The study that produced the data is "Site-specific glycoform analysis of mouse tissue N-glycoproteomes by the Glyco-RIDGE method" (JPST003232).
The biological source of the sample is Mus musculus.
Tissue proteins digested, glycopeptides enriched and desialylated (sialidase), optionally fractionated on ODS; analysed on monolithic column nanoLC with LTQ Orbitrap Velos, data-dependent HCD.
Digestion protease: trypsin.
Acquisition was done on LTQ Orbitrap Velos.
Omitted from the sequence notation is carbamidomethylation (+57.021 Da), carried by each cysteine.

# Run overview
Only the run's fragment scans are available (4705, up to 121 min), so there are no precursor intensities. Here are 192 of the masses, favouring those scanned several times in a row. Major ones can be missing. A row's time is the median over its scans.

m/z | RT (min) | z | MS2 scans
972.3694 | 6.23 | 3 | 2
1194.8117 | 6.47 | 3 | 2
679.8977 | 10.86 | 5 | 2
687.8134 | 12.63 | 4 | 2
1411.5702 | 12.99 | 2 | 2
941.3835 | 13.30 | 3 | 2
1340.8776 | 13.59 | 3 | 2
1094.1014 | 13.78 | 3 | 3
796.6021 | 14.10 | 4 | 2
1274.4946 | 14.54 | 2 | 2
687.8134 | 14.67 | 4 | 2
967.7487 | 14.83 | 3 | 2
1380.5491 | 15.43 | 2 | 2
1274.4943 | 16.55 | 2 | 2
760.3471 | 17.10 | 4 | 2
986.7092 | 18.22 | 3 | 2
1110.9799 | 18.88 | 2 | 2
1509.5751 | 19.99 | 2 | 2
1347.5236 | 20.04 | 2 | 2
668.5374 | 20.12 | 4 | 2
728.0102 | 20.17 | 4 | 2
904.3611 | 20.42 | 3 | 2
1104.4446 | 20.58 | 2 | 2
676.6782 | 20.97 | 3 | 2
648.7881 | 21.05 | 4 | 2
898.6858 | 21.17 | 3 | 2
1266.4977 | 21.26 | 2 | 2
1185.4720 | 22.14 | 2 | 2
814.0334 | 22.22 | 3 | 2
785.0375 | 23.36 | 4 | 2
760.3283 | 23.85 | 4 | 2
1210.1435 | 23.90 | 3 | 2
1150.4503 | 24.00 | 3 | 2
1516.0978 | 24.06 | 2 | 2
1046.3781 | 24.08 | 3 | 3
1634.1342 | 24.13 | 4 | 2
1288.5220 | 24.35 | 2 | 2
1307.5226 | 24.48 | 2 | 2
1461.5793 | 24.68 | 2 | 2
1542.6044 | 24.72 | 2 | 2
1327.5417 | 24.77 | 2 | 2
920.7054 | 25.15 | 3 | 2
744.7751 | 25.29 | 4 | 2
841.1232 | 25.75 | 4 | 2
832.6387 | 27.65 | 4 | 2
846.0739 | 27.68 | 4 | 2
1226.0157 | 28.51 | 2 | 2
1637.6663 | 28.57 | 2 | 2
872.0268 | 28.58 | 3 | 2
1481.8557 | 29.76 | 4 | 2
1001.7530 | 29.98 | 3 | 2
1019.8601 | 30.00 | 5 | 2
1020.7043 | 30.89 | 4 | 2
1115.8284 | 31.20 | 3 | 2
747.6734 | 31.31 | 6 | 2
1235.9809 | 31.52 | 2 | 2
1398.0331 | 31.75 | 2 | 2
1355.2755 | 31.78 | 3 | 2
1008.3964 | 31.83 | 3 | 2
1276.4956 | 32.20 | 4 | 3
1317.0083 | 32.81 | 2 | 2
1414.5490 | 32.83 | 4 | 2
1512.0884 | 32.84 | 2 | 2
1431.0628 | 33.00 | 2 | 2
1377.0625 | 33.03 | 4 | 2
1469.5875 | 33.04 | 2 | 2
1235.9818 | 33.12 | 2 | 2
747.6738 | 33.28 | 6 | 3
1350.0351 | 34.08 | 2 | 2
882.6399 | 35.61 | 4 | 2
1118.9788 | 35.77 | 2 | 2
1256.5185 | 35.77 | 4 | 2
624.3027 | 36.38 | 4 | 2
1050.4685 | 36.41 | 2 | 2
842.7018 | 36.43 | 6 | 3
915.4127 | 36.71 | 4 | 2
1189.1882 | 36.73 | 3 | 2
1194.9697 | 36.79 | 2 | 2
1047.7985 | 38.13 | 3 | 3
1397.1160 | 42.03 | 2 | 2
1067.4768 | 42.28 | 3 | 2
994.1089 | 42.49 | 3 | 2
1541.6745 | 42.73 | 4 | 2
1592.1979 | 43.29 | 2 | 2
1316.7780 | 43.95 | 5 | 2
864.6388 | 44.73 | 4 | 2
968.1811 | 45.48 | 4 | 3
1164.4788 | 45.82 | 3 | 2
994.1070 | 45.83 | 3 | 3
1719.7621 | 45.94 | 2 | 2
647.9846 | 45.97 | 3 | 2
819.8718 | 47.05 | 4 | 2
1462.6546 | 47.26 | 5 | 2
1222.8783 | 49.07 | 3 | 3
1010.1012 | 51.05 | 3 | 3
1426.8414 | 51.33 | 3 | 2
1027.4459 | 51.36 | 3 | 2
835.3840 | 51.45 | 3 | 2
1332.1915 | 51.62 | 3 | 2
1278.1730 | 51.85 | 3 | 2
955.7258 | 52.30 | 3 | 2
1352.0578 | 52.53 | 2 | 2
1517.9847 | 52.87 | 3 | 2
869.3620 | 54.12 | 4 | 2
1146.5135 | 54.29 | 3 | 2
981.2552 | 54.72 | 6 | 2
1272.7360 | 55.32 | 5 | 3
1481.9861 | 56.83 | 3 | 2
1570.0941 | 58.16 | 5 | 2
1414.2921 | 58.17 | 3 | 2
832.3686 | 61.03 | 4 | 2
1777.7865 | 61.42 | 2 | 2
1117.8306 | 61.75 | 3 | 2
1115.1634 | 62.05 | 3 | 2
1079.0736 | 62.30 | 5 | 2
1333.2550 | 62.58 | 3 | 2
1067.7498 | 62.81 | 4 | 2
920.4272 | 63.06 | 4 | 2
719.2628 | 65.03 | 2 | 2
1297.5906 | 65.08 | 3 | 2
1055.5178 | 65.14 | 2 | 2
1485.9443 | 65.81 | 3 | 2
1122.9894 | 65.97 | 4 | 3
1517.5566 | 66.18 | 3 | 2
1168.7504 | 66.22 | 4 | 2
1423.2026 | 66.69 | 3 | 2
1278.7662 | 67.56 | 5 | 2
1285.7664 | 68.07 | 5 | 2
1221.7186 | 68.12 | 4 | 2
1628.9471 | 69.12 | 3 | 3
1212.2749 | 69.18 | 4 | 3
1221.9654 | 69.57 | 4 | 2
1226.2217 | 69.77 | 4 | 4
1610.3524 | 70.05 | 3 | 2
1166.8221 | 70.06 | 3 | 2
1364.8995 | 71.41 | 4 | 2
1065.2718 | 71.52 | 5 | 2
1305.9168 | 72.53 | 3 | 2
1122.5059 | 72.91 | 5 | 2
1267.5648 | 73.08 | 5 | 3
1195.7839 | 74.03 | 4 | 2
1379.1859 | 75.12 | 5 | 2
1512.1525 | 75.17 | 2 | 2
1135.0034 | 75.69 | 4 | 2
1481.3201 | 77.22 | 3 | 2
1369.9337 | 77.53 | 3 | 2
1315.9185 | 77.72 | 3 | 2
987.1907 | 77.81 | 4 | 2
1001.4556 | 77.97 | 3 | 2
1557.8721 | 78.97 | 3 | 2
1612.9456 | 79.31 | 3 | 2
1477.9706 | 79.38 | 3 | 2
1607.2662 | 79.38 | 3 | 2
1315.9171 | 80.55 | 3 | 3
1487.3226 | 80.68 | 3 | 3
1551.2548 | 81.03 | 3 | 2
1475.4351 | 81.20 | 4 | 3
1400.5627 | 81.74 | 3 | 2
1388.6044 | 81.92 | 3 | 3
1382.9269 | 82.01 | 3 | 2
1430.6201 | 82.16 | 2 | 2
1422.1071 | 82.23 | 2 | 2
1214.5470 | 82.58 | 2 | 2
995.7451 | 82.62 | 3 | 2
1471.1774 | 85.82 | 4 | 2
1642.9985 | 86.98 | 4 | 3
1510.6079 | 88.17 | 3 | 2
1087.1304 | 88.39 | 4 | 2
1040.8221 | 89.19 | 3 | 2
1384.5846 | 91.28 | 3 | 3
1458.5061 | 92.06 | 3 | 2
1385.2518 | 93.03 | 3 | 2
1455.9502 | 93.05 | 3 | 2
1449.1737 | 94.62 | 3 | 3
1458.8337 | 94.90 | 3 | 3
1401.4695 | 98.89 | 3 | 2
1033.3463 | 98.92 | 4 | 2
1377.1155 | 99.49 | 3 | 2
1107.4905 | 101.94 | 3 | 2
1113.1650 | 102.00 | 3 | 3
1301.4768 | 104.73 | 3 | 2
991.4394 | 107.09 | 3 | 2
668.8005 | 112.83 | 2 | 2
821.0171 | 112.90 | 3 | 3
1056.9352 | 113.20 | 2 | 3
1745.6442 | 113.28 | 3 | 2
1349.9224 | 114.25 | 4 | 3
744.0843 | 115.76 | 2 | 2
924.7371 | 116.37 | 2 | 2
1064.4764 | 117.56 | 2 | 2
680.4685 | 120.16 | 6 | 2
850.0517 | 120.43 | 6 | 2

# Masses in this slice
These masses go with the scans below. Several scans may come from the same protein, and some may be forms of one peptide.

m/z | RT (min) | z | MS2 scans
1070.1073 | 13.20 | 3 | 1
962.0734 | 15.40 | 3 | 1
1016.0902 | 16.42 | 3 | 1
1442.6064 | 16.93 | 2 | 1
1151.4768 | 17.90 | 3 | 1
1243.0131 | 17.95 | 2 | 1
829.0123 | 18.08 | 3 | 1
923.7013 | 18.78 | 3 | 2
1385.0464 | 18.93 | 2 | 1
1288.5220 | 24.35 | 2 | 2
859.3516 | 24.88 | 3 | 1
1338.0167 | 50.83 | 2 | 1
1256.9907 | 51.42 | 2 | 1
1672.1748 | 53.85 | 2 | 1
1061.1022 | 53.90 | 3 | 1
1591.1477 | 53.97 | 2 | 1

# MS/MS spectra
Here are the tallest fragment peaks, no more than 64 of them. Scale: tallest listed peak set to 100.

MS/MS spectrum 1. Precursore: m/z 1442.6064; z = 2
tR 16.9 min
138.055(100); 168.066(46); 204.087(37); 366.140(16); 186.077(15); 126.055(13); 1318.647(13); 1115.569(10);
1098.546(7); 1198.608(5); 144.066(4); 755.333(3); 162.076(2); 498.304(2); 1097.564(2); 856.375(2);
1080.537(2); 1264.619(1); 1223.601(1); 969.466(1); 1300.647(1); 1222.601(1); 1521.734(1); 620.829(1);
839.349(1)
Fragment assignments: 498.30 = y4; 755.33 = b7; 856.38 = b8 +T; 969.47 = b9 +L; 839.35 = b8-NH3; 138.06 = HexNAc fragment; 144.07 = HexNAc fragment; 168.07 = HexNAc-2H2O; 186.08 = HexNAc-H2O; 204.09 = HexNAc; 366.14 = HexHexNAc; 1115.57 = Y0; 1318.65 = Y1; 1521.73 = Y2
Call: STEVSNHTLK carrying about 1769 Da of N-glycan of unsettled composition
Conf.: probable, 90%
Alternative assignments: none found
Source protein: Angiotensin-converting enzyme (Ace, P09470)

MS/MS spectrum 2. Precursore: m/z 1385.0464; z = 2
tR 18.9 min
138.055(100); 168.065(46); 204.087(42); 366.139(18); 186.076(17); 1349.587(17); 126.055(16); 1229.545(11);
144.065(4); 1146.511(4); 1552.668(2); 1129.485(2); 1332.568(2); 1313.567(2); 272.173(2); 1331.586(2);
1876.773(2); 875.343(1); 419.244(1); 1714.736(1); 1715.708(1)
Fragment assignments: 272.17 = y2 +PR; 419.24 = y3 +F; 875.34 = b7; 138.06 = HexNAc fragment; 144.07 = HexNAc fragment; 168.07 = HexNAc-2H2O; 186.08 = HexNAc-H2O; 204.09 = HexNAc; 366.14 = HexHexNAc; 1146.51 = Y0; 1349.59 = Y1; 1552.67 = Y2; 1714.74 = Y3; 1876.77 = Y4
Call: N(+1622.58)CSTQHFPR
Conf.: probable, 90%
Alternative assignments: none found
Source protein: Histidine-rich glycoprotein (Hrg, Q9ESB3)

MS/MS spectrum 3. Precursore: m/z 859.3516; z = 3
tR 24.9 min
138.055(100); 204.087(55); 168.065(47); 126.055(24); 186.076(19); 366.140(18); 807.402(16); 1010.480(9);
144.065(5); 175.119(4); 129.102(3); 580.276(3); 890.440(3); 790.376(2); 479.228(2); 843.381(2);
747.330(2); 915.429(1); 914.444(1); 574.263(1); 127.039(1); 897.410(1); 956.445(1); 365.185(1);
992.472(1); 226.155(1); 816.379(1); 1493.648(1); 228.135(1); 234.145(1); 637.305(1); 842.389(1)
Fragment assignments: 234.15 = y2 +SK; 365.19 = y3 +M; 479.23 = y4 +N; 580.28 = y5 +T; 228.14 = b2 +NL; 574.26 = b5 +TNM; 129.10 = y1-H2O; 138.06 = HexNAc fragment; 144.07 = HexNAc fragment; 168.07 = HexNAc-2H2O; 186.08 = HexNAc-H2O; 204.09 = HexNAc; 366.14 = HexHexNAc; 807.40 = Y0; 1010.48 = Y1
Call: NLTNMSK plus an N-glycan near 1769 Da; its composition is open
Conf.: probable, 90%
Alternative assignments: none found
Source protein: Inter-alpha-trypsin inhibitor heavy chain H1 (Itih1, Q61702)

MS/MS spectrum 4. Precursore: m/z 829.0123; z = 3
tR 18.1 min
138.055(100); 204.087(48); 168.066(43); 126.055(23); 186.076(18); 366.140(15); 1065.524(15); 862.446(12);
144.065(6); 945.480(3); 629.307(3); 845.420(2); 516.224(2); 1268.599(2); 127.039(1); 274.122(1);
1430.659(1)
Fragment assignments: 274.12 = b2 +IC; 516.22 = b4 +QN; 629.31 = b5 +L; 138.06 = HexNAc fragment; 144.07 = HexNAc fragment; 168.07 = HexNAc-2H2O; 186.08 = HexNAc-H2O; 204.09 = HexNAc; 366.14 = HexHexNAc; 862.45 = Y0; 1065.52 = Y1; 1268.60 = Y2; 1430.66 = Y3
Call: ICQN(+1622.58)LSK
Conf.: probable, 90%
Alternative assignments: none found
Source protein: Vitamin D-binding protein (Gc, P21614)

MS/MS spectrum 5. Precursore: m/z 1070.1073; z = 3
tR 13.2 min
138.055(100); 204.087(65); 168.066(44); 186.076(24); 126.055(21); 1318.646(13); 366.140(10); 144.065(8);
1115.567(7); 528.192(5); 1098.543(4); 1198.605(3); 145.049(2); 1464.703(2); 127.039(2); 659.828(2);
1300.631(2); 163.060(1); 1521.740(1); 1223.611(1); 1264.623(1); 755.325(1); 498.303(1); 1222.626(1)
Fragment assignments: 498.30 = y4; 755.33 = b7; 138.06 = HexNAc fragment; 144.07 = HexNAc fragment; 168.07 = HexNAc-2H2O; 186.08 = HexNAc-H2O; 204.09 = HexNAc; 366.14 = HexHexNAc; 528.19 = Hex2HexNAc; 659.83 = Y1++; 1115.57 = Y0; 1318.65 = Y1; 1464.70 = Y1+Fuc; 1521.74 = Y2
Call: STEVSN(+2092.75)HTLK
Conf.: probable, 90%
Alternative assignments: none found
Source protein: Angiotensin-converting enzyme (Ace, P09470)

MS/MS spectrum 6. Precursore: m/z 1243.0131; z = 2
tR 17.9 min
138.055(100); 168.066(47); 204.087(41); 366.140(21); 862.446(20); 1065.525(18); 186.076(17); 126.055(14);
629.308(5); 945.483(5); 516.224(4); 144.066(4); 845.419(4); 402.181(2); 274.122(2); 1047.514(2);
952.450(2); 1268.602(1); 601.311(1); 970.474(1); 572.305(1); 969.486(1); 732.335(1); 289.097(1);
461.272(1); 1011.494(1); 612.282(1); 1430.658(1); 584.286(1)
Fragment assignments: 461.27 = y4; 274.12 = b2 +IC; 402.18 = b3 +Q; 516.22 = b4 +N; 629.31 = b5 +L; 572.31 = y5-NH3; 732.34 = y6-NH3; 612.28 = b5-NH3; 601.31 = a5; 138.06 = HexNAc fragment; 144.07 = HexNAc fragment; 168.07 = HexNAc-2H2O; 186.08 = HexNAc-H2O; 204.09 = HexNAc; 366.14 = HexHexNAc; 862.45 = Y0; 1065.53 = Y1; 1268.60 = Y2; 1430.66 = Y3; 289.10 = internal CQ
Call: ICQN(+1622.58)LSK
Conf.: probable, 90%
Alternative assignments: none found
Source protein: Vitamin D-binding protein (Gc, P21614)

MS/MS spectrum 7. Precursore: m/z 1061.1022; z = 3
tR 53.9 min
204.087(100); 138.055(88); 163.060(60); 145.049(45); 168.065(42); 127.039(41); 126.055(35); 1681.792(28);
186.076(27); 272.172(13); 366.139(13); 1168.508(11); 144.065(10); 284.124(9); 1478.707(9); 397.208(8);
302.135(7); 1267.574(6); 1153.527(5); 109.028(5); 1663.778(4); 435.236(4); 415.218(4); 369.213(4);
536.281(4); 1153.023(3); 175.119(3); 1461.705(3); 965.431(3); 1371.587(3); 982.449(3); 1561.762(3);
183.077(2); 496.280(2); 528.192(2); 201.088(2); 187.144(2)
Fragment assignments: 175.12 = y1 +R; 272.17 = y2 +P; 435.24 = y3 +Y; 536.28 = y4 +T; 965.43 = y8; 201.09 = b2 +EA; 302.14 = b3 +T; 415.22 = b4 +I; 183.08 = b2-H2O; 284.12 = b3-H2O; 397.21 = b4-H2O; 496.28 = b5-H2O; 138.06 = HexNAc fragment; 144.07 = HexNAc fragment; 168.07 = HexNAc-2H2O; 186.08 = HexNAc-H2O; 204.09 = HexNAc; 366.14 = HexHexNAc; 528.19 = Hex2HexNAc; 1478.71 = Y0; 1681.79 = Y1
Call: EATIVGEN(+1702.58)ETYPR
Conf.: probable, 90%
Alternative assignments: none found
Source protein: Protein sel-1 homolog 1 (Sel1l, Q9Z2G6)

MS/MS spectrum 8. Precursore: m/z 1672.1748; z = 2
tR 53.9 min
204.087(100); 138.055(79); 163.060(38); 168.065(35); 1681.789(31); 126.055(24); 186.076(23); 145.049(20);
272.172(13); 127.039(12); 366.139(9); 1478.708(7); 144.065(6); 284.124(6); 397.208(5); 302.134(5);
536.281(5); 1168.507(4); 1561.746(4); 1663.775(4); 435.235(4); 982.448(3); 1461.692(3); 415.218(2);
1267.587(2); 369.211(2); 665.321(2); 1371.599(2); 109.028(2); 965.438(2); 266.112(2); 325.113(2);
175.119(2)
Fragment assignments: 175.12 = y1 +R; 272.17 = y2 +P; 435.24 = y3 +Y; 536.28 = y4 +T; 665.32 = y5 +E; 965.44 = y8 +GEN; 302.13 = b3 +EAT; 415.22 = b4 +I; 284.12 = b3-H2O; 397.21 = b4-H2O; 138.06 = HexNAc fragment; 144.07 = HexNAc fragment; 168.07 = HexNAc-2H2O; 186.08 = HexNAc-H2O; 204.09 = HexNAc; 366.14 = HexHexNAc; 1478.71 = Y0; 1681.79 = Y1
Call: EATIVGEN(+1864.63)ETYPR
Conf.: probable, 90%
Alternative assignments: none found
Source protein: Protein sel-1 homolog 1 (Sel1l, Q9Z2G6)

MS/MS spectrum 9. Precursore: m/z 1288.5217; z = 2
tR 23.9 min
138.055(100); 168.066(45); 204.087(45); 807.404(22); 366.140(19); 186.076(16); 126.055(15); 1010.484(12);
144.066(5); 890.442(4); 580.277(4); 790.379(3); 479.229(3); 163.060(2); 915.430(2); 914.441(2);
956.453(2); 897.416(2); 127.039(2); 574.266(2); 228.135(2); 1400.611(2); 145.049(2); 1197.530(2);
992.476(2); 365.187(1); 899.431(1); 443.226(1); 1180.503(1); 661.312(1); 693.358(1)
Fragment assignments: 365.19 = y3 +MSK; 479.23 = y4 +N; 580.28 = y5 +T; 693.36 = y6 +L; 228.14 = b2 +NL; 443.23 = b4 +TN; 574.27 = b5 +M; 138.06 = HexNAc fragment; 144.07 = HexNAc fragment; 168.07 = HexNAc-2H2O; 186.08 = HexNAc-H2O; 204.09 = HexNAc; 366.14 = HexHexNAc; 807.40 = Y0; 1010.48 = Y1
Call: NLTNMSK, glycosylated (about 1769 Da of glycan, composition uncertain)
Conf.: probable, 90%
Alternative assignments: none found
Source protein: Inter-alpha-trypsin inhibitor heavy chain H1 (Itih1, Q61702)

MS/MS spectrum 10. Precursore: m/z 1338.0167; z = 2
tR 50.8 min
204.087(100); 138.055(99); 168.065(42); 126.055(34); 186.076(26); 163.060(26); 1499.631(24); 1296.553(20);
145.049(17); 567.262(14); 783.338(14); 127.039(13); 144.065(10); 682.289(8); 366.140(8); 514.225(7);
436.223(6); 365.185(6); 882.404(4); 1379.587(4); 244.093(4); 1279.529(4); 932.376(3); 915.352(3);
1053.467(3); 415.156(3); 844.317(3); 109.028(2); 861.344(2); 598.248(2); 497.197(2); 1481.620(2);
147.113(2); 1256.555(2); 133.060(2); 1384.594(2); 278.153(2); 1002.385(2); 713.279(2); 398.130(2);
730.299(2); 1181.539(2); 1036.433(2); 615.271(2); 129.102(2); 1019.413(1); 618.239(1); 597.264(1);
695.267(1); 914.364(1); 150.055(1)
Fragment assignments: 147.11 = y1 +K; 278.15 = y2 +M; 365.19 = y3 +S; 436.22 = y4 +A; 567.26 = y5 +M; 682.29 = y6 +D; 783.34 = y7 +T; 882.40 = y8 +V; 1053.47 = y10 +GN; 244.09 = b2 +DQ; 415.16 = b4 +GN; 514.23 = b5 +V; 615.27 = b6 +T; 730.30 = b7 +D; 861.34 = b8 +M; 932.38 = b9 +A; 1019.41 = b10 +S; 129.10 = y1-H2O; 1036.43 = y10-NH3; 398.13 = b4-NH3; 497.20 = b5-NH3; 597.26 = b6-H2O; 598.25 = b6-NH3; 713.28 = b7-NH3; 844.32 = b8-NH3; 914.36 = b9-H2O; 915.35 = b9-NH3; 1002.39 = b10-NH3; 138.06 = HexNAc fragment; 144.07 = HexNAc fragment; 168.07 = HexNAc-2H2O; 186.08 = HexNAc-H2O; 204.09 = HexNAc; 366.14 = HexHexNAc; 1296.55 = Y0; 1499.63 = Y1
Call: DQGN(+1378.48)VTDMASMK
Conf.: probable, 90%
Alternative assignments: none found
Source protein: Phospholipase B-like 1 (Plbd1, Q8VCI0)

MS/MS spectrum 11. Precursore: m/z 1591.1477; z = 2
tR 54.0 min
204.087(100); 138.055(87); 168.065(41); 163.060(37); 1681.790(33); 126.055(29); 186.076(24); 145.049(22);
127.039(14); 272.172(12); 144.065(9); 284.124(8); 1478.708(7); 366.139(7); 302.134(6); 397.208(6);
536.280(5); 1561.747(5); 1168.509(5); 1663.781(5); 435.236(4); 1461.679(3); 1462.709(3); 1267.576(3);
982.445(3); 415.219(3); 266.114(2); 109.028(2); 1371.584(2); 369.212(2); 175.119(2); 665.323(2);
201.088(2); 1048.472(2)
Fragment assignments: 175.12 = y1 +R; 272.17 = y2 +P; 435.24 = y3 +Y; 536.28 = y4 +T; 665.32 = y5 +E; 201.09 = b2 +EA; 302.13 = b3 +T; 415.22 = b4 +I; 284.12 = b3-H2O; 397.21 = b4-H2O; 138.06 = HexNAc fragment; 144.07 = HexNAc fragment; 168.07 = HexNAc-2H2O; 186.08 = HexNAc-H2O; 204.09 = HexNAc; 366.14 = HexHexNAc; 1478.71 = Y0; 1681.79 = Y1
Call: EATIVGEN(+1702.58)ETYPR
Conf.: probable, 90%
Alternative assignments: none found
Source protein: Protein sel-1 homolog 1 (Sel1l, Q9Z2G6)

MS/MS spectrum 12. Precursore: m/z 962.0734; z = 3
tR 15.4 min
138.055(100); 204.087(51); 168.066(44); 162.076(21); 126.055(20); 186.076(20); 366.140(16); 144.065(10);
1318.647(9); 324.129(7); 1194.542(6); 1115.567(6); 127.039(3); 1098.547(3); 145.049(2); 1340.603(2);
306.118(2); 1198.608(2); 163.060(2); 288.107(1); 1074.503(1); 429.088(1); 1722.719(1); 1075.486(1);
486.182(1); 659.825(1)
Fragment assignments: -
Call: unknown

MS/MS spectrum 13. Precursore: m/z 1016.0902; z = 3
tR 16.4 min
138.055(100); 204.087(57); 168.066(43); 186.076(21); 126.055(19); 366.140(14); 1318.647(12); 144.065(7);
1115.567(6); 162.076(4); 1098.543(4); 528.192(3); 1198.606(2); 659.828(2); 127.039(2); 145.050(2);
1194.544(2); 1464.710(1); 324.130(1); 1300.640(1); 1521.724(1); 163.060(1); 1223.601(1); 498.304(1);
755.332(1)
Fragment assignments: 498.30 = y4; 755.33 = b7; 138.06 = HexNAc fragment; 144.07 = HexNAc fragment; 168.07 = HexNAc-2H2O; 186.08 = HexNAc-H2O; 204.09 = HexNAc; 366.14 = HexHexNAc; 528.19 = Hex2HexNAc; 659.83 = Y1++; 1115.57 = Y0; 1318.65 = Y1; 1464.71 = Y1+Fuc; 1521.72 = Y2
Call: STEVSN(+1930.69)HTLK
Conf.: probable, 90%
Alternative assignments: none found
Source protein: Angiotensin-converting enzyme (Ace, P09470)

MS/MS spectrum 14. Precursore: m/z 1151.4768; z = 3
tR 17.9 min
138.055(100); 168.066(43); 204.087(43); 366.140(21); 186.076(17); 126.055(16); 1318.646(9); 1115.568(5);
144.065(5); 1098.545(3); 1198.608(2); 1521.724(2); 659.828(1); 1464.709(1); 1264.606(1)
Fragment assignments: -
Call: unassigned

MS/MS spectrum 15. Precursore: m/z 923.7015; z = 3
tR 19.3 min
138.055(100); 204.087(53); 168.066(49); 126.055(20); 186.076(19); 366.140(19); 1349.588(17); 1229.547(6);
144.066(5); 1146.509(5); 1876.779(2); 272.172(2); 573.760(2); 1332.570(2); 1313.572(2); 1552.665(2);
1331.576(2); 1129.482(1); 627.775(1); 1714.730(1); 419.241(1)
Fragment assignments: 272.17 = y2 +PR; 419.24 = y3 +F; 138.06 = HexNAc fragment; 144.07 = HexNAc fragment; 168.07 = HexNAc-2H2O; 186.08 = HexNAc-H2O; 204.09 = HexNAc; 366.14 = HexHexNAc; 573.76 = Y0++; 1146.51 = Y0; 1349.59 = Y1; 1552.67 = Y2; 1714.73 = Y3; 1876.78 = Y4
Call: N(+1622.58)CSTQHFPR
Conf.: probable, 90%
Alternative assignments: none found
Source protein: Histidine-rich glycoprotein (Hrg, Q9ESB3)

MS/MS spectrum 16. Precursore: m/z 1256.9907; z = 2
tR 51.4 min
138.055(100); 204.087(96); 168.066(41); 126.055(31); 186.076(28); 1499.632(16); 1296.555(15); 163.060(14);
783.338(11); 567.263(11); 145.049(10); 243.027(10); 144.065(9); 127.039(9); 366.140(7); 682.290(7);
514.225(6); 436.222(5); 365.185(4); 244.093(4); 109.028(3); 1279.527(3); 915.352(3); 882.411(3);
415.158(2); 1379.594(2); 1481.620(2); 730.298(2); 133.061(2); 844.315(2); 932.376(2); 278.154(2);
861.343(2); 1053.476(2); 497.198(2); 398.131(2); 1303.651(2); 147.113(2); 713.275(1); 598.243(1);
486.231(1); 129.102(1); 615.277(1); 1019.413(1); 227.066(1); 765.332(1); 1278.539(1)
Fragment assignments: 147.11 = y1 +K; 278.15 = y2 +M; 365.19 = y3 +S; 436.22 = y4 +A; 567.26 = y5 +M; 682.29 = y6 +D; 783.34 = y7 +T; 882.41 = y8 +V; 1053.48 = y10 +GN; 244.09 = b2 +DQ; 415.16 = b4 +GN; 514.23 = b5 +V; 615.28 = b6 +T; 730.30 = b7 +D; 861.34 = b8 +M; 932.38 = b9 +A; 1019.41 = b10 +S; 129.10 = y1-H2O; 765.33 = y7-H2O; 227.07 = b2-NH3; 398.13 = b4-NH3; 497.20 = b5-NH3; 598.24 = b6-NH3; 713.28 = b7-NH3; 844.32 = b8-NH3; 915.35 = b9-NH3; 486.23 = a5; 138.06 = HexNAc fragment; 144.07 = HexNAc fragment; 168.07 = HexNAc-2H2O; 186.08 = HexNAc-H2O; 204.09 = HexNAc; 366.14 = HexHexNAc; 1296.56 = Y0; 1499.63 = Y1
Call: DQGN(+1216.42)VTDMASMK
Conf.: probable, 90%
Alternative assignments: none found
Source protein: Phospholipase B-like 1 (Plbd1, Q8VCI0)

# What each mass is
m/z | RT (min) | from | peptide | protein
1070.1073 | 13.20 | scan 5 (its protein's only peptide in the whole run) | STEVSN(+2092.75)HTLK | Ace (rests on one peptide)
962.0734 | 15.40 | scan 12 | not assigned | -
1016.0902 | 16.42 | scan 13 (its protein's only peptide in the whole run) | STEVSN(+1930.69)HTLK | Ace (rests on one peptide)
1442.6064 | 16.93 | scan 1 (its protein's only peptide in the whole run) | STEVSNHTLK with an N-glycan of about 1769 Da, composition not settled | Ace (rests on one peptide)
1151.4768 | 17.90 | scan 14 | not assigned | -
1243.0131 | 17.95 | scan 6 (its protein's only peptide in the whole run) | ICQN(+1622.58)LSK | Gc (rests on one peptide)
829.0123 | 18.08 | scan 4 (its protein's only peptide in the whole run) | ICQN(+1622.58)LSK | Gc (rests on one peptide)
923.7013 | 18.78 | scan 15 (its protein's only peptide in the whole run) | N(+1622.58)CSTQHFPR | Hrg (rests on one peptide)
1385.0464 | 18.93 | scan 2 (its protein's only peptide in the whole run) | N(+1622.58)CSTQHFPR | Hrg (rests on one peptide)
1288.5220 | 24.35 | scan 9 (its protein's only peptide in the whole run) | NLTNMSK with an N-glycan of about 1769 Da, composition not settled | Itih1 (rests on one peptide)
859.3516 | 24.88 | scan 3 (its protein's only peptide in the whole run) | NLTNMSK plus an N-glycan near 1769 Da; its composition is open | Itih1 (rests on one peptide)
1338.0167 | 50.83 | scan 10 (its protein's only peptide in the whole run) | DQGN(+1378.48)VTDMASMK | Plbd1 (rests on one peptide)
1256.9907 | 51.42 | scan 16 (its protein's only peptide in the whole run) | DQGN(+1216.42)VTDMASMK | Plbd1 (rests on one peptide)
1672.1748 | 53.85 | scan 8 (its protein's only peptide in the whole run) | EATIVGEN(+1864.63)ETYPR | Sel1l (rests on one peptide)
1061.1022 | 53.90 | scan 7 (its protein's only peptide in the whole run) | EATIVGEN(+1702.58)ETYPR | Sel1l (rests on one peptide)
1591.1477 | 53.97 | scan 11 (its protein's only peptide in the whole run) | EATIVGEN(+1702.58)ETYPR | Sel1l (rests on one peptide)